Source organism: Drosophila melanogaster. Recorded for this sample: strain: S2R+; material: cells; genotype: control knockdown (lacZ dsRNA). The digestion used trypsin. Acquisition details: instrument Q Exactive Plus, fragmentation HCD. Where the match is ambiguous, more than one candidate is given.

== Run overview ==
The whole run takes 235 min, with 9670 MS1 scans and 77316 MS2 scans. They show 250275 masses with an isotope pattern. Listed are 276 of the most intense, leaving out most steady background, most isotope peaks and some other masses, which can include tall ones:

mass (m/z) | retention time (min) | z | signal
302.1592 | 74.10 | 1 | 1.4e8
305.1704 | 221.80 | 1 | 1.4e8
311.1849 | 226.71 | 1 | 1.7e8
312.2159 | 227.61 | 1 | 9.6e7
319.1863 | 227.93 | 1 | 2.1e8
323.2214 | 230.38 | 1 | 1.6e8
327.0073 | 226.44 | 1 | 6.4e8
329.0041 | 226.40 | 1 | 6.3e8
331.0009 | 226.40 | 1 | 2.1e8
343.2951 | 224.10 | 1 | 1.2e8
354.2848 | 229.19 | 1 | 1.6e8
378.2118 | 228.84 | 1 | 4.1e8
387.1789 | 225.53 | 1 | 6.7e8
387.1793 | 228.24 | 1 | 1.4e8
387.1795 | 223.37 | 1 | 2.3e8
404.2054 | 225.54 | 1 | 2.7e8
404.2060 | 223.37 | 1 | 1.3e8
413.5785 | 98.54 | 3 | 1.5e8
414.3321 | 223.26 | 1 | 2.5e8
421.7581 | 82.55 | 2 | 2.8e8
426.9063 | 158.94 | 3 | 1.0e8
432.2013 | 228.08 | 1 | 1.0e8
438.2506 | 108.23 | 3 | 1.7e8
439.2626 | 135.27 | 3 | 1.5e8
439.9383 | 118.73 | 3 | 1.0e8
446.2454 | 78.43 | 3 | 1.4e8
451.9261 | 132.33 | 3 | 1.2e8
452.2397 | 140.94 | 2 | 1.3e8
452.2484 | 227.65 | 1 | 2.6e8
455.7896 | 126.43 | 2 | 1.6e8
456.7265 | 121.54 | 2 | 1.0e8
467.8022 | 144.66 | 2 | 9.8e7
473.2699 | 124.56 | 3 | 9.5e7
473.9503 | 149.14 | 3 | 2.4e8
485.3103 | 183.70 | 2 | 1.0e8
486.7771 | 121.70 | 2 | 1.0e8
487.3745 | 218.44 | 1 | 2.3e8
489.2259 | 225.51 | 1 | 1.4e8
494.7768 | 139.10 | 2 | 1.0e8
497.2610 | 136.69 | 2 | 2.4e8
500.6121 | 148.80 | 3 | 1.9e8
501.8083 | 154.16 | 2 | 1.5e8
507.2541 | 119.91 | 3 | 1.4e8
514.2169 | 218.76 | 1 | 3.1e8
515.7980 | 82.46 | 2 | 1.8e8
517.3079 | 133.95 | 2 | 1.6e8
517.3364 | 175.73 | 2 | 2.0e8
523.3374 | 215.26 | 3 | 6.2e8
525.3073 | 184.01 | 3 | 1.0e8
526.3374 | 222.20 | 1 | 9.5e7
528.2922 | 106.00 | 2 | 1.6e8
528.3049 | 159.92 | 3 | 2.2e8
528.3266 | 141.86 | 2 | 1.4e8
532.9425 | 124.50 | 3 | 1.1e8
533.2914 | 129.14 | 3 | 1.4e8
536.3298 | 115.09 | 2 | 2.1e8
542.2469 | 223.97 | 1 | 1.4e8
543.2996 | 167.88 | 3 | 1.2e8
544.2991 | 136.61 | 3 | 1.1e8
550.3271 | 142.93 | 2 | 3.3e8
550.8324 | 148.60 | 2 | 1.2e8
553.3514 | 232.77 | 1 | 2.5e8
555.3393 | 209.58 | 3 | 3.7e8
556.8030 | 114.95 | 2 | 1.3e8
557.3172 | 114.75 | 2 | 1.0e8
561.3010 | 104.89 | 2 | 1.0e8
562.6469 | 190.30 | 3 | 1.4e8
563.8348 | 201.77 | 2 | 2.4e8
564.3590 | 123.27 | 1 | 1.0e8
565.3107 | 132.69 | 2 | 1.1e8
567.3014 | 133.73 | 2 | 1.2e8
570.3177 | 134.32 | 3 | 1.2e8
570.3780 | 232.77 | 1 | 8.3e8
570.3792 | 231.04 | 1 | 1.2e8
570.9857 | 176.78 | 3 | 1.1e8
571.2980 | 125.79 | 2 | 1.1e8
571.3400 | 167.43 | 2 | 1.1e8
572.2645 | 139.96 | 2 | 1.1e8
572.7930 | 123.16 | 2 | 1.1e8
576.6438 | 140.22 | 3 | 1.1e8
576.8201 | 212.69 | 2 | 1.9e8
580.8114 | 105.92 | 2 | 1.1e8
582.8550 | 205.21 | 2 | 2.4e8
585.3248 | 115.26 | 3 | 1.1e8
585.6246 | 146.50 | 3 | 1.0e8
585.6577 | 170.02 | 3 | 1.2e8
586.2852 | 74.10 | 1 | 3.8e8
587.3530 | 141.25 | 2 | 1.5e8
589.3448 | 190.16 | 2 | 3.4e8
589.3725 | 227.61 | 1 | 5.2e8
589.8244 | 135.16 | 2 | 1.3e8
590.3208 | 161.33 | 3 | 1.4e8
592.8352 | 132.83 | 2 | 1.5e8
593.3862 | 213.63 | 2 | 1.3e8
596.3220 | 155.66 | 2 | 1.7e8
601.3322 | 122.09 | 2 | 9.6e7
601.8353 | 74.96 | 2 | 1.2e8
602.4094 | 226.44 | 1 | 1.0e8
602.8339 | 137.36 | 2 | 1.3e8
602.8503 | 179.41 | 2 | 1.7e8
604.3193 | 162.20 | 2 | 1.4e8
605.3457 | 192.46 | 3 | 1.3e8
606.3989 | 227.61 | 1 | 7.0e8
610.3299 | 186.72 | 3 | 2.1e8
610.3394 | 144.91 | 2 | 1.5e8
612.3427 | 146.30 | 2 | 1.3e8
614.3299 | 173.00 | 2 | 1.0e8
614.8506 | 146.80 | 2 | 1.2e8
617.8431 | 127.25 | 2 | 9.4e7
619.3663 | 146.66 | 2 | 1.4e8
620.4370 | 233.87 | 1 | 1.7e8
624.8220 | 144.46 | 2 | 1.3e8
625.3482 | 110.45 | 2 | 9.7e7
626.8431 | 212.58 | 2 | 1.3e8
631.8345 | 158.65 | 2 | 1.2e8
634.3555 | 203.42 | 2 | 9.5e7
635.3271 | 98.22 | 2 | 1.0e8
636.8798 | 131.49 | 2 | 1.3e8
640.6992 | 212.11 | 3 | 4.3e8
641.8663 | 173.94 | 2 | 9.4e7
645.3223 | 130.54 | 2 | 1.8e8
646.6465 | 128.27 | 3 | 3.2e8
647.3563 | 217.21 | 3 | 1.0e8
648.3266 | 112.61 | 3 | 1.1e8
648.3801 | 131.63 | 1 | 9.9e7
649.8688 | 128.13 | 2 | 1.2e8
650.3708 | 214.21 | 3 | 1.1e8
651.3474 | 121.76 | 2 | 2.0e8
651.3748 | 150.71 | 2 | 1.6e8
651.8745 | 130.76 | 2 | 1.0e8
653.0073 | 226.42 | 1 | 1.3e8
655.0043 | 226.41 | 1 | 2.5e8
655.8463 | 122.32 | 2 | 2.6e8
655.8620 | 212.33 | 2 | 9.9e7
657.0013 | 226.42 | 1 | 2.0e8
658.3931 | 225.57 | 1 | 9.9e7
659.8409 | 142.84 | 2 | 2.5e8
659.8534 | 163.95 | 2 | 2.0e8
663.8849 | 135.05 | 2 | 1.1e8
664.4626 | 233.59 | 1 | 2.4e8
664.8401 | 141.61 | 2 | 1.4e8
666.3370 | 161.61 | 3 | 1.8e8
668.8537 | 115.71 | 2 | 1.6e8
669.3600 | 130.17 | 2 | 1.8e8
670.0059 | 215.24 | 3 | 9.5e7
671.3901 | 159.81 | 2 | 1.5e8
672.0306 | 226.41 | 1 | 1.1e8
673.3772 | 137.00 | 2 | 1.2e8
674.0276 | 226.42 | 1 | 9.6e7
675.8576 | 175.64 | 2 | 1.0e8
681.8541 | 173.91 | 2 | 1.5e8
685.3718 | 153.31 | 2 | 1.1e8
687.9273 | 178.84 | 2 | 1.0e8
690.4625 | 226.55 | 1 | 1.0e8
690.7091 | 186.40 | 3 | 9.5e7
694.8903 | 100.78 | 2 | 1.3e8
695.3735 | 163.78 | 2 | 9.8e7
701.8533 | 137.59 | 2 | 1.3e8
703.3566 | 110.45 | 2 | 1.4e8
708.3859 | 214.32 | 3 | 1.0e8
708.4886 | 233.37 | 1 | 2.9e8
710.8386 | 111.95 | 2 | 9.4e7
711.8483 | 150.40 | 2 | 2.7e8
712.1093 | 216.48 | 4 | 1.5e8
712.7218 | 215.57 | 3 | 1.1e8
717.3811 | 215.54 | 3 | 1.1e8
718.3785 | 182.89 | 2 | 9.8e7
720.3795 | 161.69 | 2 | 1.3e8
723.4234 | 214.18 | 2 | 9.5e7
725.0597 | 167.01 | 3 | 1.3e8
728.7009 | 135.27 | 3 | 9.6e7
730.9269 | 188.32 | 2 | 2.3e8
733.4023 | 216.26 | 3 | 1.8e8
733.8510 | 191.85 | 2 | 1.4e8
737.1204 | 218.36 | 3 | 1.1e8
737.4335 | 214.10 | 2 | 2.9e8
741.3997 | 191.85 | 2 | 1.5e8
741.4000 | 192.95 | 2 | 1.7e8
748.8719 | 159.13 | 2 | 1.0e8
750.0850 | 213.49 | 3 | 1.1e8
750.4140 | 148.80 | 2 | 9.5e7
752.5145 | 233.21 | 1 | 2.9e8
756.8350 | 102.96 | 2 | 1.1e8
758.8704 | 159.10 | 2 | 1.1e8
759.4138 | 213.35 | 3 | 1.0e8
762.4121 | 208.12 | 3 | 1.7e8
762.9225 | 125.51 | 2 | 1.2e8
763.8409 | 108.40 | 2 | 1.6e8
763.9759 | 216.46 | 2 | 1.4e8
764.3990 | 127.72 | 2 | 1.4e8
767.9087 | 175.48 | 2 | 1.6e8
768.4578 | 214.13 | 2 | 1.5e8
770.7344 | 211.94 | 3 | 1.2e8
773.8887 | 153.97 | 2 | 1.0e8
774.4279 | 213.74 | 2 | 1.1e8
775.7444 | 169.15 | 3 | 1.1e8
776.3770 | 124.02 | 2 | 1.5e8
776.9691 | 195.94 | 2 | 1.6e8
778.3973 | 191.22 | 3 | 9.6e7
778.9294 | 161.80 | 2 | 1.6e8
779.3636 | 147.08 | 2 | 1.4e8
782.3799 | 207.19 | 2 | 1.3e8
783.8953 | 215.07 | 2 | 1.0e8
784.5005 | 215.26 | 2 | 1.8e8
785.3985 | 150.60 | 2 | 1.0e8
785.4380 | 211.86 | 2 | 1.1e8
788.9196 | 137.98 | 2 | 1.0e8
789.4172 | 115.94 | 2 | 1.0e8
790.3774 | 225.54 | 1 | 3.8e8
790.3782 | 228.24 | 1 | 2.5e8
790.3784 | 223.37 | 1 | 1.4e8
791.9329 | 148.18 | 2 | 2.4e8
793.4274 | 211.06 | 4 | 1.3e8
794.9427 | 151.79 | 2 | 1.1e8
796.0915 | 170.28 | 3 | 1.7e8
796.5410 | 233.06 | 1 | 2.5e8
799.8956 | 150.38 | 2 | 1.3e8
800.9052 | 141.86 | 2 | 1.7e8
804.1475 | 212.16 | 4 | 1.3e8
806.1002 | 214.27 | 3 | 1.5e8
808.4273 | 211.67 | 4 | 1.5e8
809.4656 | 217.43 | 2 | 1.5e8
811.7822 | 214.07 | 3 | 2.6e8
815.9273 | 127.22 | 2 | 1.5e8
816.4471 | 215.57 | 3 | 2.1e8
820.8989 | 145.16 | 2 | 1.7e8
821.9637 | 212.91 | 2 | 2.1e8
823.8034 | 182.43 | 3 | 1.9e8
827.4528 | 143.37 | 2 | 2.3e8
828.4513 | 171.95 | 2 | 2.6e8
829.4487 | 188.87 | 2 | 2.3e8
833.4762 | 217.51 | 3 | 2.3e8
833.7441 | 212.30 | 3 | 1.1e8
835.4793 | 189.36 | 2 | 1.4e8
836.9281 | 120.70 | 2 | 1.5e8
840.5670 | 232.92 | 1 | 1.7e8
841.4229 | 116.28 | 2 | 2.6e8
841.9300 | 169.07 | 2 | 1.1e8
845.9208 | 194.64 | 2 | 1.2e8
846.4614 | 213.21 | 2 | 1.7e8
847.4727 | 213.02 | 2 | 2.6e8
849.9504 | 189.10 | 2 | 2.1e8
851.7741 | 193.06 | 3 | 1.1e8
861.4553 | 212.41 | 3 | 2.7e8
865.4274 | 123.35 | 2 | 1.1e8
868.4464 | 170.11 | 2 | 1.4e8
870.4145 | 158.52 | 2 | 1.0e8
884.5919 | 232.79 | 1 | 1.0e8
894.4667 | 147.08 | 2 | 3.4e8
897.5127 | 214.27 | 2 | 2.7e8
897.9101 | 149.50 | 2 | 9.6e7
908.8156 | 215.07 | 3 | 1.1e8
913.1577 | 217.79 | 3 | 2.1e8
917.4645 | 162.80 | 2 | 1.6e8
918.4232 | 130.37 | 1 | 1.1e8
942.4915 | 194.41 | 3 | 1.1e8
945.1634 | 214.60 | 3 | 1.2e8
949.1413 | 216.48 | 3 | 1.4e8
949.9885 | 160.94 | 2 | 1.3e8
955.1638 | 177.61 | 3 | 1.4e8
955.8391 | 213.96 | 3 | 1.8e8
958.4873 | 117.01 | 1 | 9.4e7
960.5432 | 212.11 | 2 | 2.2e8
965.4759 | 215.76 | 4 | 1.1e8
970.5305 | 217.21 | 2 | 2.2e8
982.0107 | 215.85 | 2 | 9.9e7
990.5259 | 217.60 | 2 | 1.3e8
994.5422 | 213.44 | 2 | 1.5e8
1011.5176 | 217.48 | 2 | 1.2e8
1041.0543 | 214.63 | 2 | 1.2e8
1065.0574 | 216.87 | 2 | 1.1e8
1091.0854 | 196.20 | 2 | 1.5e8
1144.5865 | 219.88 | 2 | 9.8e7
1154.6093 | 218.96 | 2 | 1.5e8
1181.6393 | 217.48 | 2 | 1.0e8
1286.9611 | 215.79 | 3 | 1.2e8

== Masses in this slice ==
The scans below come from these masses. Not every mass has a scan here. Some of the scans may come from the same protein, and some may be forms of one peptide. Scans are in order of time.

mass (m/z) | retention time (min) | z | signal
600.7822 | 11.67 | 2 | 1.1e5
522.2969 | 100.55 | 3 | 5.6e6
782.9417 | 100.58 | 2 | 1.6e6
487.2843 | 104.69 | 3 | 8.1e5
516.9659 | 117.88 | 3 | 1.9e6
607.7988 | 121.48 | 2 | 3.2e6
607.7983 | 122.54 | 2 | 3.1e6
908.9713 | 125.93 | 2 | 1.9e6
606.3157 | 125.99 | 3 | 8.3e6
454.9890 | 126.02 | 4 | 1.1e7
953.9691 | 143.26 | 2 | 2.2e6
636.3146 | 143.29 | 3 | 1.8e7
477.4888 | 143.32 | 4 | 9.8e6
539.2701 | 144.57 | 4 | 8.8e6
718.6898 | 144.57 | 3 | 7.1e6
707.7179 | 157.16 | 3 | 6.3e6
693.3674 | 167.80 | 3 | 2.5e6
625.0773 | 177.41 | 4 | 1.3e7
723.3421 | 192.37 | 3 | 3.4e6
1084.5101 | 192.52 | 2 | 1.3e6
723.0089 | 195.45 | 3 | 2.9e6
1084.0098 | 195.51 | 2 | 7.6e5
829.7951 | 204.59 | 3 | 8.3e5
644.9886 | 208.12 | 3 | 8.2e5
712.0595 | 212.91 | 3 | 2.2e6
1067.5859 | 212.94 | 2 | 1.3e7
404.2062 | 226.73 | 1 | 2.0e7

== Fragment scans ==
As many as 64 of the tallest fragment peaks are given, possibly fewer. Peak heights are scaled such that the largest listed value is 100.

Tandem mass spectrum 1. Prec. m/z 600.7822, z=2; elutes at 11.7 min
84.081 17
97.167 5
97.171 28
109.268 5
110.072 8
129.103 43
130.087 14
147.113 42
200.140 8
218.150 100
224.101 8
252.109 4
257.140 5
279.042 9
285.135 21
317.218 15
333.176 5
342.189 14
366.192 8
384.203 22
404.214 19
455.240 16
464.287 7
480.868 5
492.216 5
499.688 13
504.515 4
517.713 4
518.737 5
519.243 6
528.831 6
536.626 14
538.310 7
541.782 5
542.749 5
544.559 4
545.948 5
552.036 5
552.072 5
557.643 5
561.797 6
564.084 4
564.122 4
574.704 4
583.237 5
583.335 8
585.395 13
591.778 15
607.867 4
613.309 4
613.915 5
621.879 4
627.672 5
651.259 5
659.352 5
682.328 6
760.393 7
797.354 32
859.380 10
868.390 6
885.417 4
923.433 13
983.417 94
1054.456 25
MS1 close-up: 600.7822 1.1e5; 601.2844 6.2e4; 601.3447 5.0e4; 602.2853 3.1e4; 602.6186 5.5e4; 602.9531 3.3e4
Annotation: y1 +K (147.11); y2 +A (218.15); y3 +D (333.18); y4 +A (404.21); y5 +D (519.24); y8 +PNE (859.38); b3 +ANR (342.19); b6 +PNE (682.33); b7 +D (797.35); b8 +A (868.39); b9 +D (983.42); b9++ (492.22); b10 +A (1054.46); y1-H2O (129.10); y1-NH3 (130.09); y2-H2O (200.14); parent-H2O++ (591.78); imm. K-NH3 (84.08)
Peptide call: ANRPNEDADAK, 0.99

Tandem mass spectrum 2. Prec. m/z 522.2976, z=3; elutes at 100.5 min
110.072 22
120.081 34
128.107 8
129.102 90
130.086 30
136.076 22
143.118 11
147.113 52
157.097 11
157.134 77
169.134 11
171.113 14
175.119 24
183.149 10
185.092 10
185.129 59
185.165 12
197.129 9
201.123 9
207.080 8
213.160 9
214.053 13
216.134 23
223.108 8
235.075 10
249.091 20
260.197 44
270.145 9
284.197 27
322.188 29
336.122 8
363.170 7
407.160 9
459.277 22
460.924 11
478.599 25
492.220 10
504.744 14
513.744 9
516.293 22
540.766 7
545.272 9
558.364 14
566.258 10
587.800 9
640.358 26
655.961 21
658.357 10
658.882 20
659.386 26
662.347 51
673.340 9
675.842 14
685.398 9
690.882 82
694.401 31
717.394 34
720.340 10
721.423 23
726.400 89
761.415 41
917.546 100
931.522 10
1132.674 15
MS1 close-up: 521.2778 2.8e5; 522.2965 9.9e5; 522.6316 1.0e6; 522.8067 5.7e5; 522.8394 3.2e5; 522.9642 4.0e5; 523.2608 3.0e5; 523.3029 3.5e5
Annotation: y1 +K (147.11); y2 +L (260.20); y5 +NAI (558.36); y6 +Y (721.42); y8 +PV (917.55); y8++ (459.28); y10 +SK (1132.67); y11++ +M(+15.99) (640.36); y12++ +T (690.88); y12+++ (460.92); y13++ +A (726.40); b2 +IA (185.13); y1-H2O (129.10); y1-NH3 (130.09); y12-CH4SO++ (658.88); y13-CH4SO++ (694.40); y13-H2O++ (717.39); b11-H2O++ (587.80); a2 (157.13); parent-H2O+++ (516.29); int. PV-CO (169.13); int. PV (197.13); int. M(+15.99)S-CO (207.08); int. SK (216.13); int. M(+15.99)S (235.08); int. TM(+15.99) (249.09); int. TM(+15.99)S (336.12); int. M(+15.99)SK (363.17); int. ATM(+15.99)S (407.16); int. PVYNA (545.27); int. PVYNAI (658.36); imm. Y (136.08); y12-CH4SO++ iso1 (659.39)
Peptide call: IATM(+15.99)SKPVYNAILK, 0.99

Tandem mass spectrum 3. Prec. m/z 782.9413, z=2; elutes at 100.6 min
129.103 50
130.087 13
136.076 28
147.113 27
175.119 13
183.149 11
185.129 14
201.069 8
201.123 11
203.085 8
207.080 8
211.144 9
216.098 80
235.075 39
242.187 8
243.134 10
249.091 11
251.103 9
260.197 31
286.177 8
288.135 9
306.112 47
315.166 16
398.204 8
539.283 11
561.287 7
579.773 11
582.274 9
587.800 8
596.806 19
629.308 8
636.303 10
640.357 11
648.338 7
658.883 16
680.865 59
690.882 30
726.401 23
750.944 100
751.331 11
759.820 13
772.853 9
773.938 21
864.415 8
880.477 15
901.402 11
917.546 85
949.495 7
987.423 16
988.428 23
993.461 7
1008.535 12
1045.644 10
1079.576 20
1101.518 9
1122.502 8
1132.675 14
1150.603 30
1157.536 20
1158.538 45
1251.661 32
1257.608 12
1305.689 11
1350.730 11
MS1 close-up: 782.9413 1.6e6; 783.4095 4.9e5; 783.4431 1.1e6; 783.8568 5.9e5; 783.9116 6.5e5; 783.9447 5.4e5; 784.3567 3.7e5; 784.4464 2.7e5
Same neutral mass as scan 2, in a different charge state and at about the same time. Recurring here: scan 2's b2, y1, y2, y8, y10, y11++, y12++ and y13++.
Annotation: y1 +K (147.11); y2 +L (260.20); y8 (917.55); y9 +K (1045.64); y10 +S (1132.68); y11++ +M(+15.99) (640.36); y12++ +T (690.88); y13++ +A (726.40); b2 +IA (185.13); b3 +T (286.18); b6 +M(+15.99)SK (648.34); b10++ (561.29); b11++ +A (596.81); b12 +I (1305.69); y1-H2O (129.10); y1-NH3 (130.09); y2-H2O (242.19); y12-CH4SO++ (658.88); b11-H2O++ (587.80); parent-CH4SO++ (750.94); parent-H2O++ (773.94); imm. Y (136.08)
Peptide call: IATM(+15.99)SKPVYNAILK, 0.99
Probable co-eluting peptide: SQVTAAQVEIYQTK, charge 2, m/z 783.41; its peaks: b2 (216.10); b3 (315.17); y4 (539.28); y7 (880.48); y8 (1008.54); y9 (1079.58); y11 (1251.66); y12 (1350.73)

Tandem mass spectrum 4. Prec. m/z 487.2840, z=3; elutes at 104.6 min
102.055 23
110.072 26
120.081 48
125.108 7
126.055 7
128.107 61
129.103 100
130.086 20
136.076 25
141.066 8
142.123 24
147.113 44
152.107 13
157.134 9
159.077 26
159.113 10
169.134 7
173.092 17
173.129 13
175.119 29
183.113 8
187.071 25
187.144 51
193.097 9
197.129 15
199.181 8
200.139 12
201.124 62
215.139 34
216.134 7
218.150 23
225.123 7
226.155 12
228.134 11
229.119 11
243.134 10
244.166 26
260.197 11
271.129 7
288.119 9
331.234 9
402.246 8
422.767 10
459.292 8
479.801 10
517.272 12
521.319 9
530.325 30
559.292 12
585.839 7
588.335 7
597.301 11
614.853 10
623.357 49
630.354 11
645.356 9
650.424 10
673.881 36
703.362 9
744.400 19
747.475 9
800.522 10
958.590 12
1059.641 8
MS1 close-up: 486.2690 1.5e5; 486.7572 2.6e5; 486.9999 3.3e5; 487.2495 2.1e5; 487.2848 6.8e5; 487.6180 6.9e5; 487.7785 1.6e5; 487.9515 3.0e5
Annotation: y1 +K (147.11); y2 +A (218.15); y3 +I (331.23); y7 (800.52); y9 +GT (958.59); y9++ (479.80); y10 +T (1059.64); y10++ (530.33); y12++ +GE (623.36); y13++ +T (673.88); b2 +LT (215.14); y1-H2O (129.10); y1-NH3 (130.09); y2-H2O (200.14); y2-NH3 (201.12); y10-H2O++ (521.32); y11-H2O++ (585.84); b2-H2O (197.13); a2 (187.14); a3 (244.17); int. TGE (288.12); imm. E (102.06)
Peptide call: LTGETGTDLKLIAK, 0.99
Probable co-eluting peptide: DINLDINR, charge 2, m/z 486.76; its peaks: y1 (175.12); b2 (229.12); y3 (402.25); y4 (517.27); y5 (630.35); y6 (744.40)

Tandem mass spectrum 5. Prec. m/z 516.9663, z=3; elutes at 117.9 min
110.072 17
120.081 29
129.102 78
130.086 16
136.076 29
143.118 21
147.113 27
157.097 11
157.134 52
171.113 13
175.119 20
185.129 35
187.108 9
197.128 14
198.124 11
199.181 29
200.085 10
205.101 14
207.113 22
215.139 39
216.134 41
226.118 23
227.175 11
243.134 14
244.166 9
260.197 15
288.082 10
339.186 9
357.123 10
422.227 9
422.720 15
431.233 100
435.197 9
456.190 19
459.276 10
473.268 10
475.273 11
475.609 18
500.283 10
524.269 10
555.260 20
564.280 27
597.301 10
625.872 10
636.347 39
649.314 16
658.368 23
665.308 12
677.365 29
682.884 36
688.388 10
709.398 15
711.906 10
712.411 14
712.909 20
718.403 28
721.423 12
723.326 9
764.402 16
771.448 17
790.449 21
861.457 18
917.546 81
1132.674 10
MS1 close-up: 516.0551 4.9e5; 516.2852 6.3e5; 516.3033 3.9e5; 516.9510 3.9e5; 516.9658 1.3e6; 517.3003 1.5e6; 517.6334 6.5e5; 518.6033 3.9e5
Against scan 3, this peptide measures about 15.99 Da lighter. Shared peaks include scan 3's b2, y1, y2, y8 and y10. Shifted by that mass, divided by the ion's charge: that scan's y12++ to 682.88, y13++ to 718.40.
Annotation: y1 +K (147.11); y2 +L (260.20); y6 (721.42); y8 +PV (917.55); y8++ (459.28); y10 +SK (1132.67); y12++ +TM (682.88); y13++ +A (718.40); b2 +IA (185.13); y1-H2O (129.10); y1-NH3 (130.09); y13-H2O++ (709.40); b12-H2O++ (636.35); a2 (157.13); imm. Y (136.08)
Peptide call: IATMSKPVYNAILK, 0.99

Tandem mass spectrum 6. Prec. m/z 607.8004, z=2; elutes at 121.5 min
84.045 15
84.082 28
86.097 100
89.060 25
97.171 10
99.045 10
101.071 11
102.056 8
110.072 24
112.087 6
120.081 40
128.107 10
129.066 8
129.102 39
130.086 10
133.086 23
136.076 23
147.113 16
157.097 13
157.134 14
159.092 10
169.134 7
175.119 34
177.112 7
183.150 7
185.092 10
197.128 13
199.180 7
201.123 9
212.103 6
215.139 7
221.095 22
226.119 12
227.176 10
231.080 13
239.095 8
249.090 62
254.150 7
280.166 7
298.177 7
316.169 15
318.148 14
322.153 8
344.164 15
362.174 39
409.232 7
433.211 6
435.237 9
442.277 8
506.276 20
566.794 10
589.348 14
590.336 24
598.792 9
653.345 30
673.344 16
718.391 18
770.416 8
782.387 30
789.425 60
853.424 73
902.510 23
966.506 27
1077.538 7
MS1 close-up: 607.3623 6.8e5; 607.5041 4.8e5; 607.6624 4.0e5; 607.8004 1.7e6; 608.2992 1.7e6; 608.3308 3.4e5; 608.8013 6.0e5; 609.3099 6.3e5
Annotation: y1 +R (175.12); y2 +M(+15.99) (322.15); y3 +I (435.24); y4 +A (506.28); y5 +F (653.35); y6 +E (782.39); y7 +A (853.42); y8 +I (966.51); b2 +M(+15.99)T (249.09); b3 +I (362.17); b4 +A (433.21); y4-CH4SO (442.28); y5-CH4SO (589.35); y6-CH4SO (718.39); y7-CH4SO (789.43); y8-CH4SO (902.51); b2-CH4SO (185.09); b2-H2O (231.08); b3-CH4SO (298.18); b3-H2O (344.16); a2 (221.10); parent-H2O++ (598.79); int. TI-H2O (197.13); int. TI (215.14); imm. E-H2O (84.05); imm. L/I (86.10); imm. E (102.06); imm. R-NH3 (112.09); imm. F (120.08)
Peptide call: M(+15.99)TIAEFAIM(+15.99)R, 0.99

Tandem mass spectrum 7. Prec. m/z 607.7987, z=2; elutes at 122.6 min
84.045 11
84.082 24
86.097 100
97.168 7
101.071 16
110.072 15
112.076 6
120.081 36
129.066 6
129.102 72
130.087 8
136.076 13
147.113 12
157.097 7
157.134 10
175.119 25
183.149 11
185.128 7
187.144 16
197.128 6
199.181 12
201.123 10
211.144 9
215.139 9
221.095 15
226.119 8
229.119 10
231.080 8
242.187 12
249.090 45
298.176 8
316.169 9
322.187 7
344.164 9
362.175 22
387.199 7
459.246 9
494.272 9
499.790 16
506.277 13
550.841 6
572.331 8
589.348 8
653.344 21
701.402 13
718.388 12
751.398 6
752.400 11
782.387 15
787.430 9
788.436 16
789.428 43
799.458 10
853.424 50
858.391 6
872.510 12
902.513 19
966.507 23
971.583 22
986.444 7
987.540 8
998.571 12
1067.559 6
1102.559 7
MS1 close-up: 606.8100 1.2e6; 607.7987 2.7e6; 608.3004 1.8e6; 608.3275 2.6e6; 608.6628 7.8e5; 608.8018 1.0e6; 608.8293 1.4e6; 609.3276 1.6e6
Same precursor as scan 6. Shared peaks include scan 6's b2, b3, y1, y4, y5, y6, y7 and y8.
Annotation: y1 +R (175.12); y4 +AIM(+15.99) (506.28); y5 +F (653.34); y6 +E (782.39); y7 +A (853.42); y8 +I (966.51); y9 +T (1067.56); b2 +M(+15.99)T (249.09); b3 +I (362.18); y5-CH4SO (589.35); y6-CH4SO (718.39); y7-CH4SO (789.43); y8-CH4SO (902.51); b2-H2O (231.08); b3-CH4SO (298.18); b3-H2O (344.16); a2 (221.10); imm. E-H2O (84.05); imm. L/I (86.10); imm. F (120.08)
Peptide call: M(+15.99)TIAEFAIM(+15.99)R, 0.99
Probable co-eluting peptide: IDSTNLLHFR, charge 2, m/z 608.33; its peaks: b2 (229.12); y2 (322.19); y3 (459.25); y4 (572.33); y6 (799.46); y8 (987.54); y9 (1102.56)

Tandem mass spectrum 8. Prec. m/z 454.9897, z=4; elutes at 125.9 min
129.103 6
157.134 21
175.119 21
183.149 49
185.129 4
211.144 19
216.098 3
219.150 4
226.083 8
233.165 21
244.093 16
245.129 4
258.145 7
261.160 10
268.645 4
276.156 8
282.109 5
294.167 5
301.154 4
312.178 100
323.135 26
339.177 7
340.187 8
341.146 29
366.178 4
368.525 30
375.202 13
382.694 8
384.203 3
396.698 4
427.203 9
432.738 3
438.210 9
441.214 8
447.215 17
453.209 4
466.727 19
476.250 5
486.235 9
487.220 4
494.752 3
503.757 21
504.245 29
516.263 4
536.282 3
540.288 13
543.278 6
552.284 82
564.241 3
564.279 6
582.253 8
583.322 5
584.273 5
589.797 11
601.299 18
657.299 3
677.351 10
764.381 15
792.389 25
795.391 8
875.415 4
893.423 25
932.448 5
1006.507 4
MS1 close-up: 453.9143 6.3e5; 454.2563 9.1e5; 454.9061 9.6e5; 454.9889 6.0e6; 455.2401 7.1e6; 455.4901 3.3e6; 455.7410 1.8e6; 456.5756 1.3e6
Annotation: y1 +R (175.12); y2 +H (312.18); y3 +D (427.20); y4 +L (540.29); y5 +H (677.35); y5++ (339.18); y6 +S (764.38); y6++ (382.69); y7 +E (893.42); y7++ (447.22); y8 +I (1006.51); y8++ (503.76); y9++ +P (552.28); y9+++ (368.53); b2 +FI (261.16); b3 +N (375.20); b4 +E (504.25); b5 +P (601.30); y2-H2O (294.17); y7-H2O (875.42); y7-H2O++ (438.21); y8-H2O++ (494.75); y9-H2O++ (543.28); b4-H2O (486.24); b4-NH3 (487.22); b5-NH3 (584.27); a2 (233.17); a4 (476.25); int. PL-CO (183.15); int. PL (211.14); int. NE-CO (216.10); int. NE-H2O (226.08); int. NE (244.09); int. NEP-H2O (323.14); int. EPL (340.19); int. NEP (341.15); int. HLD (366.18); int. SHLD (453.21); int. PIESH (564.28)
Peptide call: FINEPLPIESHLDHR, 0.99

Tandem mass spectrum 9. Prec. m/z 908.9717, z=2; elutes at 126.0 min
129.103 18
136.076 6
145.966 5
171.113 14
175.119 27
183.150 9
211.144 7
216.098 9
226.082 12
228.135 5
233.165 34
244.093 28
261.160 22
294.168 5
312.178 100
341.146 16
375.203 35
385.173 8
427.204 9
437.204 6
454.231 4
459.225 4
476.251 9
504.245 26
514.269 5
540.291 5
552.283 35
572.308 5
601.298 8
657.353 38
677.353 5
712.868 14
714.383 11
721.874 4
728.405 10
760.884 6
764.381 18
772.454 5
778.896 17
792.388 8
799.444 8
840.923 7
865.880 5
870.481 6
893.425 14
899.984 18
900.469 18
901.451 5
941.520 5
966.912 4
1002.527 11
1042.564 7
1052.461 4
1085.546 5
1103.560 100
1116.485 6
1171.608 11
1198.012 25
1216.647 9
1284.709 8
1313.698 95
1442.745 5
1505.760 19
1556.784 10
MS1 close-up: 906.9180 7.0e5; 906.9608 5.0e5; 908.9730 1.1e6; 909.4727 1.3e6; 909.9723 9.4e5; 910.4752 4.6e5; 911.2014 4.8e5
The same neutral mass as scan 8, at another charge and at about the same time. The peaks in common include scan 8's y1, y2, y3, y4, y5, y6, y7 and y9++.
Annotation: y1 +R (175.12); y2 +H (312.18); y3 +D (427.20); y4 +L (540.29); y5 +H (677.35); y6 +S (764.38); y7 +E (893.43); y9 +PI (1103.56); y9++ (552.28); y10 +L (1216.65); y11 +P (1313.70); y11++ (657.35); y12 +E (1442.75); y12++ (721.87); y13 +N (1556.78); y13++ (778.90); b2 +FI (261.16); b3 +N (375.20); b4 +E (504.25); b5 +P (601.30); b6 +L (714.38); b13 (1505.76); y2-H2O (294.17); y9-H2O (1085.55); y12-H2O++ (712.87); a2 (233.17); a4 (476.25); int. PL-CO (183.15); int. PL (211.14); int. NE-CO (216.10); int. NE-H2O (226.08); int. IN (228.14); int. NE (244.09); int. NEP (341.15); int. INEP (454.23)
Peptide call: FINEPLPIESHLDHR, 0.99

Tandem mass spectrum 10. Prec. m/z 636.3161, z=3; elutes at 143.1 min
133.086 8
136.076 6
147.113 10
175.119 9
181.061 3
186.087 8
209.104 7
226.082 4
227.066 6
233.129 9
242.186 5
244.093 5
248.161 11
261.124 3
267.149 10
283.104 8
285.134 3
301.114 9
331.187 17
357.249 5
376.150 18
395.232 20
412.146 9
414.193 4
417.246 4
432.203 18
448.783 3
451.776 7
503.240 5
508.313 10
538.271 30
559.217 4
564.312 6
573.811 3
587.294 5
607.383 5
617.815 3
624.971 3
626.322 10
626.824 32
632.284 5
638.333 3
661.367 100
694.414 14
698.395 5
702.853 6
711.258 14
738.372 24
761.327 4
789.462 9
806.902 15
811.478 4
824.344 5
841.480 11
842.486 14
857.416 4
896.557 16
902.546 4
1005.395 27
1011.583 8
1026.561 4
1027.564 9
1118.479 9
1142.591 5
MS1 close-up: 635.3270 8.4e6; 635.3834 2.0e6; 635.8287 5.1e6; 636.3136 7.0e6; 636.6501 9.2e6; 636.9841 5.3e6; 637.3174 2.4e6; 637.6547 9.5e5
Annotation: y1 +R (175.12); y3 +LE (417.25); y4 +F (564.31); y5 +P (661.37); y5++ (331.19); y6 +K (789.46); y6++ (395.23); y7 +I (902.55); y7++ (451.78); y9++ +ED (573.81); y10++ +E (638.33); y11++ +E (702.85); y12++ +A (738.37); y13++ +H (806.90); y13+++ (538.27); y14+++ +F (587.29); b3 +FFH (432.20); b4 +A (503.24); b5 +E (632.28); b6 +E (761.33); b8 +ED (1005.40); b9 +I (1118.48); b3-H2O (414.19); a2 (267.15); int. HA (209.10); int. IK (242.19); int. FH (285.13)
Peptide call: FFHAEEEDIKPFLER, 0.99
Probable co-eluting peptide: QDGQFSVLFTK, charge 2, m/z 635.33; its peaks: y1 (147.11); b2 (244.09); y2 (248.16); b3 (301.11); y4 (508.31); y5 (607.38); y6 (694.41); y7 (841.48); y9 (1026.56)

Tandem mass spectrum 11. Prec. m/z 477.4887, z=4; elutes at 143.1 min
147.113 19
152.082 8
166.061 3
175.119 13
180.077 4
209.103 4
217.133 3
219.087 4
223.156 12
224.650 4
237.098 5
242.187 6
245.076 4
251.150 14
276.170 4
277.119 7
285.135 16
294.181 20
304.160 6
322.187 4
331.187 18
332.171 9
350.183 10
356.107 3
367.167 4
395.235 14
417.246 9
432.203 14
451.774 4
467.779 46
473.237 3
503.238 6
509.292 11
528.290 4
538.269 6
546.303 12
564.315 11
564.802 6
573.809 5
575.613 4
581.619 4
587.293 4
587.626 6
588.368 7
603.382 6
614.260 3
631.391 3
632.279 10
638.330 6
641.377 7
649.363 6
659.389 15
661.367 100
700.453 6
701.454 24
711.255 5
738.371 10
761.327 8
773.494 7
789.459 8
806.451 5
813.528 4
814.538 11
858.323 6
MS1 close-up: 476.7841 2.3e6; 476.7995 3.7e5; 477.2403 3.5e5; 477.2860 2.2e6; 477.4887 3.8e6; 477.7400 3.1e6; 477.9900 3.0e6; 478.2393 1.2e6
The same neutral mass as scan 10, at another charge and at about the same time. The peaks in common include that scan's y6, y6++, y7++, y9++, y10++, y12++, y13+++ and y14+++.
Annotation: y1 +R (175.12); y2 +E (304.16); y3 +L (417.25); y4 +F (564.32); y5 +P (661.37); y5++ (331.19); y6 +K (789.46); y6++ (395.24); y7++ +I (451.77); y8++ +D (509.29); y9++ +E (573.81); y10++ +E (638.33); y12++ +AE (738.37); y13+++ +H (538.27); y14+++ +F (587.29); b3 +FFH (432.20); b4 +A (503.24); b5 +E (632.28); b6 +E (761.33); y4-H2O (546.30); y5-H2O++ (322.19); y9-H2O++ (564.80); parent-NH3++++ (473.24); int. HA (209.10); int. IK (242.19); int. ED (245.08); int. FH (285.14); y14+++ iso1 (587.63)
Peptide call: FFHAEEEDIKPFLER, 0.99

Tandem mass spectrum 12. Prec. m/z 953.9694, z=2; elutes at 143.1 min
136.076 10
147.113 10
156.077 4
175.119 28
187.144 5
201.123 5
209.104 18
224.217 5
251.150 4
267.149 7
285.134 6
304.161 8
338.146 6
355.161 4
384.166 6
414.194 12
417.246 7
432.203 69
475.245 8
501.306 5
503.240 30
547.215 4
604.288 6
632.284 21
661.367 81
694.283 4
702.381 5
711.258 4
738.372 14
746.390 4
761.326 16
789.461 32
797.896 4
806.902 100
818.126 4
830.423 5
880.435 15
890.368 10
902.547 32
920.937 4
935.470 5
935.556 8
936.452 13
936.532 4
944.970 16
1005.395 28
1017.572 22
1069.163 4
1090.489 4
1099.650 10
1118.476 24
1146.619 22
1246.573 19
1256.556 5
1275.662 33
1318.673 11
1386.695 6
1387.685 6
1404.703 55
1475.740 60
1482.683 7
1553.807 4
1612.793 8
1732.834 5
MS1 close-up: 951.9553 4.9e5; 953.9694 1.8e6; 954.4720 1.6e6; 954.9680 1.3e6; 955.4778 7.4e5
Same neutral mass as scan 11, in a different charge state and at about the same time. Shared peaks include that scan's b5, b6, y1, y2, y3, y5, y6 and y12++.
Annotation: y1 +R (175.12); y2 +E (304.16); y3 +L (417.25); y5 +PF (661.37); y6 +K (789.46); y7 +I (902.55); y8 +D (1017.57); y9 +E (1146.62); y10 +E (1275.66); y11 +E (1404.70); y12 +A (1475.74); y12++ (738.37); y13 +H (1612.79); y13++ (806.90); y14++ +F (880.44); b3 +FFH (432.20); b4 +A (503.24); b5 +E (632.28); b6 +E (761.33); b7 +E (890.37); b8 +D (1005.40); b9 +I (1118.48); b10 +K (1246.57); b14 (1732.83); y11-H2O (1386.70); y11-NH3 (1387.69); y13-H2O++ (797.90); b3-H2O (414.19); a2 (267.15); a4 (475.25); a5 (604.29); a9 (1090.49); parent-H2O++ (944.97); int. HA (209.10); int. FH (285.13); int. HAE (338.15)
Peptide call: FFHAEEEDIKPFLER, 0.99

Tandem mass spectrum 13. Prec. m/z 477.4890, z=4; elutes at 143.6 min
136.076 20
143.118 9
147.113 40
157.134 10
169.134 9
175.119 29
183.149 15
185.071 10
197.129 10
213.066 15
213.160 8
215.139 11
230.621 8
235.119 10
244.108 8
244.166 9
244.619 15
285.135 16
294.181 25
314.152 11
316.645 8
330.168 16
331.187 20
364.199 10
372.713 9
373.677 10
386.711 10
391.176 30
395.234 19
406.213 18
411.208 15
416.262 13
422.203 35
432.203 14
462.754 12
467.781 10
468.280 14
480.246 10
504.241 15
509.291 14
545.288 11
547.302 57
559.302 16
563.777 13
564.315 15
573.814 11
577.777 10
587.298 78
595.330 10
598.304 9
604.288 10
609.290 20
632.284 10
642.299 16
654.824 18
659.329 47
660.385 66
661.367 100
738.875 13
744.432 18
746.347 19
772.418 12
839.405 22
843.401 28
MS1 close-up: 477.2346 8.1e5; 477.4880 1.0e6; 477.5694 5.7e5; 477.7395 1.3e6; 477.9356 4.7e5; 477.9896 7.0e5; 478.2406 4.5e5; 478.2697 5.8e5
Same neutral mass as scan 10, in a different charge state. Shared peaks include scan 10's b5, y1, y4, y5, y5++, y6++, y9++ and y14+++.
Annotation: y1 +R (175.12); y4 +FLE (564.32); y5 +P (661.37); y5++ (331.19); y6++ +K (395.23); y8++ +DI (509.29); y9++ +E (573.81); y14+++ (587.30); b3 +FFH (432.20); b5 +AE (632.28); b5++ (316.65); a5 (604.29)
Peptide call: FFHAEEEDIKPFLER, 0.99

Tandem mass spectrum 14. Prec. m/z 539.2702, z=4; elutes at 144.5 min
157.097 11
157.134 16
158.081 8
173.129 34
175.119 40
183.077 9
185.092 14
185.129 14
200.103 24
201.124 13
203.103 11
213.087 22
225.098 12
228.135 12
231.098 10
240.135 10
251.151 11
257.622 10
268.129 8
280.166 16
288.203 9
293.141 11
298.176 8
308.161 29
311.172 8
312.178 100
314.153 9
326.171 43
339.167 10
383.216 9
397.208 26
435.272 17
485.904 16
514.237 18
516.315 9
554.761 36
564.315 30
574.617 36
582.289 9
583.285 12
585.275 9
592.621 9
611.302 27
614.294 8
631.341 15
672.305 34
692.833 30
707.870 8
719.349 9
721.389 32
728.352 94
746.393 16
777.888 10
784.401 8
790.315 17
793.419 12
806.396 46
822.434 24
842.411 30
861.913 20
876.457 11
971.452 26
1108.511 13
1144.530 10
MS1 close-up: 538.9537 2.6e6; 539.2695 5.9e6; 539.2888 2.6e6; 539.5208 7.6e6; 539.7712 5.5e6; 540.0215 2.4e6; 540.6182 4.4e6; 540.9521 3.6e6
Annotation: y1 +R (175.12); y2 +H (312.18); y4 +SD (514.24); y4++ (257.62); y5 +A (585.28); y5++ (293.14); y6 +S (672.31); y8 +GL (842.41); y9 +E (971.45); y10 +H (1108.51); y10++ (554.76); y11++ +L (611.30); y12++ +Y (692.83); y13++ +A (728.35); y13+++ (485.90); y14++ +V (777.89); y15++ +G (806.40); b2 +ET (231.10); y13-H2O++ (719.35); y16-NH3++ (861.91); b2-H2O (213.09); b3-H2O (326.17); b4-H2O (397.21); b6-H2O (582.29); a2 (203.10); int. GV (157.10); int. LA-CO (157.13); int. LS-CO (173.13); int. LA (185.13); int. AQ (200.10); int. LS (201.12); int. GVA (228.14); int. LH (251.15)
Peptide call: ETLAQGVAYLHEGLSASDHR, 0.99

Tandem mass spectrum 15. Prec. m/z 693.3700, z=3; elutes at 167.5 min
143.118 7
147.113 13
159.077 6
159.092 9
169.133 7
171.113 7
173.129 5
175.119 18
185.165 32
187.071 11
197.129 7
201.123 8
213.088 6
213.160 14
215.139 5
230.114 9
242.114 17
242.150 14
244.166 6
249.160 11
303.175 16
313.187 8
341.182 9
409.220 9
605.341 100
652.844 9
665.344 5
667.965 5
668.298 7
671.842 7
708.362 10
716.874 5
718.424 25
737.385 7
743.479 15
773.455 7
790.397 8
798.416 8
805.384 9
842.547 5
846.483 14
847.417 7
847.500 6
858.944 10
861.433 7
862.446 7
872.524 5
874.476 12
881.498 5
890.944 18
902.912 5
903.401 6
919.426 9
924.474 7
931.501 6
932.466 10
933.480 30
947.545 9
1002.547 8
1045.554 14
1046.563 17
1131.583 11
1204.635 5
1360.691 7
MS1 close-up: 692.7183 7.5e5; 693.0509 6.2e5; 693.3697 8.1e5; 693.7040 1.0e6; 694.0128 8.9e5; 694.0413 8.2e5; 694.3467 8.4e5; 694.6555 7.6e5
Annotation: y1 +R (175.12); y3 +SF (409.22); y5 +PV (605.34); y5++ (303.18); y6 +L (718.42); y7 +Q (846.48); y11 (1204.64); y16++ (933.48); b2 +IV (213.16); b7 (874.48); b8 +G (931.50); b9 +A (1002.55); b10 +E (1131.58); b12 +TQ (1360.69); b13++ +L (737.39); y16-H2O++ (924.47); b12-H2O++ (671.84); a2 (185.17); int. IG-CO (143.12); int. PV-CO (169.13); int. IG (171.11); int. PV (197.13); int. TQ (230.11); int. QL (242.15); imm. W (159.09)
Peptide call: IVSDRW(+3.99)IGAETQLPVSFR, 0.85

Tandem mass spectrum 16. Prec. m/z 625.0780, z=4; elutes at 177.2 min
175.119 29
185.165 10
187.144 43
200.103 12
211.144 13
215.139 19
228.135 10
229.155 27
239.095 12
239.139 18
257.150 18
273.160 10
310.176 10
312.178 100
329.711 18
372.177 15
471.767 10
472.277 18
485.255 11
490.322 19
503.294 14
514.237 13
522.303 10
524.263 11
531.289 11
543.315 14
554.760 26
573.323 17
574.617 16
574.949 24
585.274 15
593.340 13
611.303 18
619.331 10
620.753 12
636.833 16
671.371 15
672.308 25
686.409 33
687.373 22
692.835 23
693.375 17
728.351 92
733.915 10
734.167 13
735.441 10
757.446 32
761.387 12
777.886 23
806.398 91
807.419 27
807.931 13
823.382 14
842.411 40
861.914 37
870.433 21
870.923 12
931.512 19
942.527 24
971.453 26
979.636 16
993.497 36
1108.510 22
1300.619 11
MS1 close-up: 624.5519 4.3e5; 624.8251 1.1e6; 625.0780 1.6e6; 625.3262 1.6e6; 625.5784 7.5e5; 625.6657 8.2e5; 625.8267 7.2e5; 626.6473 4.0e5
Annotation: y1 +R (175.12); y2 +H (312.18); y4 +SD (514.24); y5 +A (585.27); y6 +S (672.31); y8 +GL (842.41); y9 +E (971.45); y10 +H (1108.51); y10++ (554.76); y11++ +L (611.30); y12++ +Y (692.84); y13++ +A (728.35); y14++ +V (777.89); y15++ +G (806.40); y16++ +Q (870.43); y21+++ (761.39); b2 +TL (215.14); b4 +KE (472.28); b5 +T (573.32); b6 +L (686.41); b7 +A (757.45); b9 +QG (942.53); b9++ (471.77); y16-NH3++ (861.91); a2 (187.14); int. AQ (200.10); int. GVA (228.14)
Peptide call: TLKETLAQGVAYLHEGLSASDHR at M+1, 0.99

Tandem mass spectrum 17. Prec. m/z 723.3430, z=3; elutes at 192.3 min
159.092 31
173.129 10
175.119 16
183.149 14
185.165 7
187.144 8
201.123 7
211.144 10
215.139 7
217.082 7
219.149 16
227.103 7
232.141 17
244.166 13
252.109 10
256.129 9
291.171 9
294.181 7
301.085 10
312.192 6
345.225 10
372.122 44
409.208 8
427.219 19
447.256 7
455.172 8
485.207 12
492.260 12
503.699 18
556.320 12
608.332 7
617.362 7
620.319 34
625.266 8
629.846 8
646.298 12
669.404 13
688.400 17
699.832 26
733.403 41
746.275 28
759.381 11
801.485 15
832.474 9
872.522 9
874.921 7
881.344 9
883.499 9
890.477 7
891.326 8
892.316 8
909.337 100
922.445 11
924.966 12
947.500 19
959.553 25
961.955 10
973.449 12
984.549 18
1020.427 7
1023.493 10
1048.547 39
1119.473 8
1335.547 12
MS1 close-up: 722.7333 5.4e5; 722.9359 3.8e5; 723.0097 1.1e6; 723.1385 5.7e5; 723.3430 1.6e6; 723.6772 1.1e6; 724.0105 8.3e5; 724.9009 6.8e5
Annotation: y1 +R (175.12); y2 +G (232.14); y3 +I (345.23); y4 +M(+15.99) (492.26); y5 +Q (620.32); y6 +L (733.40); y7 +V (832.47); y8 +D (947.50); y9 +T (1048.55); y11++ +PI (629.85); b2 +NH (252.11); b6 (746.28); b7 +Y (909.34); b7++ (455.17); b8++ +P (503.70); b9 +I (1119.47); b11 +TD (1335.55); y5-CH4SO (556.32); y6-CH4SO (669.40); y8-CH4SO (883.50); y9-CH4SO (984.55); b7-H2O (891.33); b7-NH3 (892.32); a7 (881.34); int. PI-CO (183.15); int. IT-CO (187.14); int. PI (211.14); int. IT (215.14); int. TD (217.08); int. PIT-H2O (294.18); int. PIT (312.19); int. PITD (427.22)
Peptide call: NHSYEDYPITDVLQM(+15.99)IGR at M+1, 0.99

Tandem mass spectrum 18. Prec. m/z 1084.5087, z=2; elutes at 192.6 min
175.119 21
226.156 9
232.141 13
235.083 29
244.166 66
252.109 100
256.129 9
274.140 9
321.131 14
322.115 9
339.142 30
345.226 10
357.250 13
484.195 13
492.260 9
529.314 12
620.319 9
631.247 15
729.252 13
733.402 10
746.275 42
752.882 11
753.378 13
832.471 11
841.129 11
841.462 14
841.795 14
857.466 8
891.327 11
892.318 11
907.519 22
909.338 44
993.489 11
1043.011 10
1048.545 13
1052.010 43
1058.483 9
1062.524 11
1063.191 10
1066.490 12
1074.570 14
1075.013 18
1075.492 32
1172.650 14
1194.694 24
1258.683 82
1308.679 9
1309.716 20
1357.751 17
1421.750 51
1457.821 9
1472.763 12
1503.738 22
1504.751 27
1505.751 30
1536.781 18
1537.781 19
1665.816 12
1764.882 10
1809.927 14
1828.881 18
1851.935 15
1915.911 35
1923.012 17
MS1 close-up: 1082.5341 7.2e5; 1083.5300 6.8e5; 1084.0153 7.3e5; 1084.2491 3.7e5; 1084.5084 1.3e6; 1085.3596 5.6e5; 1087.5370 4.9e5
Annotation: y1 +R (175.12); y2 +G (232.14); y3 +I (345.23); y4 +M(+15.99) (492.26); y5 +Q (620.32); y6 +L (733.40); y7 +V (832.47); y9 +TD (1048.55); y11 +PI (1258.68); y12 +Y (1421.75); y13 +D (1536.78); y14 +E (1665.82); y15 +Y (1828.88); y16 +S (1915.91); b2 +NH (252.11); b3 +S (339.14); b5 +YE (631.25); b6 +D (746.28); b7 +Y (909.34); y12-CH4SO (1357.75); y15-CH4SO (1764.88); b2-NH3 (235.08); b3-H2O (321.13); b3-NH3 (322.12); b4-H2O (484.20); b6-NH3 (729.25); b7-H2O (891.33); b7-NH3 (892.32); parent-CH4SO++ (1052.01); parent-H2O++ (1075.01); parent-NH3++ (1075.49); y13 iso1 (1537.78)
Peptide call: NHSYEDYPITDVLQM(+15.99)IGR at M+1, 0.99

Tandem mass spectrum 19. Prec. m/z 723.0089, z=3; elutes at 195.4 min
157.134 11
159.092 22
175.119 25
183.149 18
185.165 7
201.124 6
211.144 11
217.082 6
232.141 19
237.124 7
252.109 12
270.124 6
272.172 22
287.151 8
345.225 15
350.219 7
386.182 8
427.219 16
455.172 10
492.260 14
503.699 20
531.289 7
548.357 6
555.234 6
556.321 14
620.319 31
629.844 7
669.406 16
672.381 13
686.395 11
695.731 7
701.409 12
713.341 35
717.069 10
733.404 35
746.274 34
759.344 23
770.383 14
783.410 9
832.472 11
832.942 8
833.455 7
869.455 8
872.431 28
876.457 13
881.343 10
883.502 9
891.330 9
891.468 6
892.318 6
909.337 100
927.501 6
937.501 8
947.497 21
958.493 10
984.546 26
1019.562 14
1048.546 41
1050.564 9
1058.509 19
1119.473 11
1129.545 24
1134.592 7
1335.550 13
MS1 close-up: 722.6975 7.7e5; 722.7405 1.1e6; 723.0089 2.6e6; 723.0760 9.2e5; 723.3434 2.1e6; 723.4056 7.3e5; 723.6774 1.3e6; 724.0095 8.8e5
Annotation: y1 +R (175.12); y2 +G (232.14); y3 +I (345.23); y4 +M(+15.99) (492.26); y5 +Q (620.32); y6 +L (733.40); y7 +V (832.47); y8 +D (947.50); y9 +T (1048.55); y11++ +PI (629.84); b2 +NH (252.11); b6 (746.27); b7 +Y (909.34); b7++ (455.17); b8++ +P (503.70); b9 +I (1119.47); b11 +TD (1335.55); y5-CH4SO (556.32); y6-CH4SO (669.41); y8-CH4SO (883.50); y9-CH4SO (984.55); b7-H2O (891.33); b7-NH3 (892.32); a7 (881.34); int. PI-CO (183.15); int. PI (211.14); int. TD (217.08); int. PITD (427.22)
Peptide call: NHSYEDYPITDVLQM(+15.99)IGR, 0.99

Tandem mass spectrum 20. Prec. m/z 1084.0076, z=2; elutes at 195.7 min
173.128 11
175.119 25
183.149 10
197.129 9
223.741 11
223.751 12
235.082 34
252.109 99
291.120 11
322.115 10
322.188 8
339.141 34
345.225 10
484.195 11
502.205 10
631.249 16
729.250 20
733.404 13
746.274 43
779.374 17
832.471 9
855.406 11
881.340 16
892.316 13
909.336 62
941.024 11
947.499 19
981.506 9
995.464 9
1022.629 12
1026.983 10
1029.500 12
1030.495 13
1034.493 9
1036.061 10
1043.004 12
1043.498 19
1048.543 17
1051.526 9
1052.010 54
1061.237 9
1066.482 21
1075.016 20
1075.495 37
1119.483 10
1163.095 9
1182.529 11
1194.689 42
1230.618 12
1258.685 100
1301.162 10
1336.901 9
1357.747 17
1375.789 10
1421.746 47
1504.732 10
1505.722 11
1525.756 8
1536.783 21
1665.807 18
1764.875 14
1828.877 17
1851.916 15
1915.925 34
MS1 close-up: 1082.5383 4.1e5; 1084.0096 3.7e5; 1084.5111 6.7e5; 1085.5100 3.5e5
Same neutral mass as scan 19, in a different charge state and at about the same time. The peaks in common include that scan's b7, b9, y1, y3, y6, y7, y8 and y9.
Annotation: y1 +R (175.12); y3 +IG (345.23); y6 +LQM(+15.99) (733.40); y7 +V (832.47); y8 +D (947.50); y9 +T (1048.54); y11 +PI (1258.69); y12 +Y (1421.75); y13 +D (1536.78); y14 +E (1665.81); y15 +Y (1828.88); y16 +S (1915.93); y17++ +H (1026.98); b2 +NH (252.11); b3 +S (339.14); b4 +Y (502.21); b5 +E (631.25); b6 +D (746.27); b7 +Y (909.34); b9 +PI (1119.48); y11-CH4SO (1194.69); y12-CH4SO (1357.75); y15-CH4SO (1764.88); y16-CH4SO (1851.92); b2-NH3 (235.08); b3-NH3 (322.12); b4-H2O (484.20); b6-NH3 (729.25); b7-NH3 (892.32); a7 (881.34); parent-CH4SO++ (1052.01); parent-NH3++ (1075.50)
Peptide call: NHSYEDYPITDVLQM(+15.99)IGR, 0.99

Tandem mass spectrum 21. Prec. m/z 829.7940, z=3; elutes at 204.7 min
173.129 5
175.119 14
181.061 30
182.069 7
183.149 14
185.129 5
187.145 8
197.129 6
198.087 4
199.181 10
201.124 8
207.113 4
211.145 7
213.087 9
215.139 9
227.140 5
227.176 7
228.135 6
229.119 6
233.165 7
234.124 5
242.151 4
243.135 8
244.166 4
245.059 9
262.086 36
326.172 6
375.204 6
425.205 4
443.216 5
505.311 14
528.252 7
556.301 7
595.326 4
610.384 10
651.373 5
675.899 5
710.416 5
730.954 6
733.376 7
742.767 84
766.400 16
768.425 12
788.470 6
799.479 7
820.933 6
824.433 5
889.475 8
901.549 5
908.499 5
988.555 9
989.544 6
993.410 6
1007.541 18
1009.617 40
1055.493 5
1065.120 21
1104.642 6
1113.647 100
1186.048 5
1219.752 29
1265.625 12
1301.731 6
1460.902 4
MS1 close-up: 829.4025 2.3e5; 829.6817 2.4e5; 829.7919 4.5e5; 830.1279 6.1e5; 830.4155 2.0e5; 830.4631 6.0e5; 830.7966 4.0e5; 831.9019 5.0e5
Annotation: y2 +PK (244.17); y7 (799.48); y9 +PI (1009.62); y9++ (505.31); y11 +PL (1219.75); y11++ (610.38); y13 +LQ (1460.90); y13++ (730.95); y14++ +D (788.47); y16++ +LL (901.55); y19++ +PTE (1065.12); y19+++ (710.42); y20++ +P (1113.65); y20+++ (742.77); b2 +NM(+15.99) (262.09); y2-NH3 (227.14); y20-H2O++ (1104.64); b2-CH4SO (198.09); b2-NH3 (245.06); int. IS-CO (173.13); int. PL-CO (183.15); int. AL (185.13); int. LL-CO (199.18); int. IS (201.12); int. PL (211.15); int. EL-CO (215.14); int. LL (227.18); int. LD (229.12); int. LQ (242.15); int. EL (243.14); int. PPTE (425.21); int. PPTELL (651.37)
Peptide call: NM(+15.99)PPTELLDLQPLPISALRQPK, 0.90

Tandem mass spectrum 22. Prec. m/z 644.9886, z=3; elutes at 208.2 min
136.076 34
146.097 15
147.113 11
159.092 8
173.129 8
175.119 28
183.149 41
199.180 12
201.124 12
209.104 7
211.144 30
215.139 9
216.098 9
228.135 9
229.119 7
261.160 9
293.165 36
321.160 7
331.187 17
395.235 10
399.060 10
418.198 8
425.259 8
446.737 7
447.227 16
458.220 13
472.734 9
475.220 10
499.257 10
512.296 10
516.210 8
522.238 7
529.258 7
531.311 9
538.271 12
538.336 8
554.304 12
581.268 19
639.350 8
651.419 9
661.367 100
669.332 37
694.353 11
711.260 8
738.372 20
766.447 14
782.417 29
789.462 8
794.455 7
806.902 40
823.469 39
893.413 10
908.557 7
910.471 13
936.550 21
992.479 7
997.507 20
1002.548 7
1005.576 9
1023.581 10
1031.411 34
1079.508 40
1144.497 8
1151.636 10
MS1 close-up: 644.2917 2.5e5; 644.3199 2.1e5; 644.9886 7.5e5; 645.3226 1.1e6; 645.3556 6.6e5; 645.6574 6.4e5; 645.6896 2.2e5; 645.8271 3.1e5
Against scan 13, this peptide measures about 26.02 Da heavier. Shared peaks include scan 13's y1, y5, y5++ and y6++. Shifted by that mass: scan 13's b3 to 458.22.
Annotation: y1 +R (175.12); y5 (661.37); y5++ (331.19); y6 +K (789.46); y6++ (395.24); y12++ (738.37); y13++ +H (806.90); y13+++ (538.27); b2 +(+26.02)-FF (321.16); b3 +H (458.22); b4 +A (529.26); b8 (1031.41); b8++ (516.21); b9 +I (1144.50); a1 (146.10); a2 (293.17)
Peptide call: (+26.02)-FFHAEEEDIKPFLER, 0.55

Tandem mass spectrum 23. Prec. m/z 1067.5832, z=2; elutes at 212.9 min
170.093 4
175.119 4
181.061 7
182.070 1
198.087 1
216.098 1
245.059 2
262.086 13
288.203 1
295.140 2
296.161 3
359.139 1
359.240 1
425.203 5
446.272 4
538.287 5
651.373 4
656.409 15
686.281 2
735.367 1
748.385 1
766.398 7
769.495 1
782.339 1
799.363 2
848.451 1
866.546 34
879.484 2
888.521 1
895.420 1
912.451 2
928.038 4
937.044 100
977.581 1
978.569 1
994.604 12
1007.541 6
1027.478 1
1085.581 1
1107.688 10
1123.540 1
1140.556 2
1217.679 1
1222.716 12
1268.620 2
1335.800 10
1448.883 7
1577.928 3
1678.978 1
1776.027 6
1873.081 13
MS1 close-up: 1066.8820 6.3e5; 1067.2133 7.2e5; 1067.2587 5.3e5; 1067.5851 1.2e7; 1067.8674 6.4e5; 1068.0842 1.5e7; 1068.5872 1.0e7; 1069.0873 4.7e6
Compared with scan 21, this peptide measures about 353.21 Da lighter. The peaks in common include that scan's b2. Shifted by that mass, divided by the ion's charge: that scan's y7 to 446.27 (y4 here), y9 to 656.41 (y6 here), y11 to 866.55 (y8 here), y13 to 1107.69 (y10 here), y19++ to 888.52 (y16++ here).
Annotation: y1 +R (175.12); y2 +L (288.20); y3 +A (359.24); y4 +S (446.27); y6 +PI (656.41); y7 +L (769.50); y8 +P (866.55); y9 +Q (994.60); y10 +L (1107.69); y11 +D (1222.72); y12 +L (1335.80); y13 +L (1448.88); y14 +E (1577.93); y15 +T (1678.98); y16 +P (1776.03); y16++ (888.52); y17 +P (1873.08); y17++ (937.04); b2 +NM(+15.99) (262.09); b3 +P (359.14); b6 +PTE (686.28); b7 +L (799.36); b8 +L (912.45); b9 +D (1027.48); b10 +L (1140.56); b11 +Q (1268.62); y9-NH3 (977.58); y17-H2O++ (928.04); b2-CH4SO (198.09); b2-NH3 (245.06); b3-CH4SO (295.14); b7-CH4SO (735.37); b7-NH3 (782.34); b8-CH4SO (848.45); b8-NH3 (895.42); b10-NH3 (1123.54); int. PPT (296.16); int. PPTE (425.20); int. PPTEL (538.29); int. PPTELL (651.37)
Peptide call: NM(+15.99)PPTELLDLQPLPISALR, 0.99

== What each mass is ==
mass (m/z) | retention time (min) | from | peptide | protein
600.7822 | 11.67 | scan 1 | ANRPNEDADAK | Brr2
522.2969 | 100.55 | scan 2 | IATM(+15.99)SKPVYNAILK | Brr2
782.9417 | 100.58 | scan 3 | IATM(+15.99)SKPVYNAILK | Brr2
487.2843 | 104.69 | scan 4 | LTGETGTDLKLIAK | Brr2
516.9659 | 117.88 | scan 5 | IATMSKPVYNAILK | Brr2
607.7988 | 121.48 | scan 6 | M(+15.99)TIAEFAIM(+15.99)R | Brr2
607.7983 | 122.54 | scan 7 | M(+15.99)TIAEFAIM(+15.99)R | Brr2
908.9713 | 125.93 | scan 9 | FINEPLPIESHLDHR | Brr2
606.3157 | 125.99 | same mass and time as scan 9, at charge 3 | FINEPLPIESHLDHR | Brr2
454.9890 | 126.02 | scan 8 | FINEPLPIESHLDHR | Brr2
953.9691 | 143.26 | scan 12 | FFHAEEEDIKPFLER | Brr2
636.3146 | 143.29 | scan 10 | FFHAEEEDIKPFLER | Brr2
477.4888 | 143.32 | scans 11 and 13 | FFHAEEEDIKPFLER | Brr2
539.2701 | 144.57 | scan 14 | ETLAQGVAYLHEGLSASDHR | Brr2
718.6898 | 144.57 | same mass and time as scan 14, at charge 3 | ETLAQGVAYLHEGLSASDHR | Brr2
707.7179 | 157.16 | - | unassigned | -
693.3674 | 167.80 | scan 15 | IVSDRW(+3.99)IGAETQLPVSFR | Brr2
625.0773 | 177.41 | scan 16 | TLKETLAQGVAYLHEGLSASDHR at M+1 | Brr2
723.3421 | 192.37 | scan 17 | NHSYEDYPITDVLQM(+15.99)IGR at M+1 | Brr2
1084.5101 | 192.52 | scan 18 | NHSYEDYPITDVLQM(+15.99)IGR at M+1 | Brr2
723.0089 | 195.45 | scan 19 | NHSYEDYPITDVLQM(+15.99)IGR | Brr2
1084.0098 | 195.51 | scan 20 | NHSYEDYPITDVLQM(+15.99)IGR | Brr2
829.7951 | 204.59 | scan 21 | NM(+15.99)PPTELLDLQPLPISALRQPK | Brr2
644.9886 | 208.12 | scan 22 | (+26.02)-FFHAEEEDIKPFLER (uncertain) | Brr2, if the peptide is right
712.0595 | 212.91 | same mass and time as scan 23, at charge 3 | NM(+15.99)PPTELLDLQPLPISALR | Brr2
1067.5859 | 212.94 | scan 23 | NM(+15.99)PPTELLDLQPLPISALR | Brr2
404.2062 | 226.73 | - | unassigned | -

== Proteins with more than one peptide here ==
- Scans 1, 2, 3, 4, 5, 6, 7, 8, 9, 10, 11, 12, 13, 14, 15, 16, 17, 18, 19, 20, 21 and 23: 12 peptides of U5 small nuclear ribonucleoprotein 200 kDa helicase (Brr2, Q9VUV9). These scans cover residues 1270-1287, 1295-1316, 1357-1366, 1407-1420, 1538-1551, 1588-1602, 1607-1629, 1672-1700 and 1716-1730 of its 2142 residues. Scan 22 may belong here too.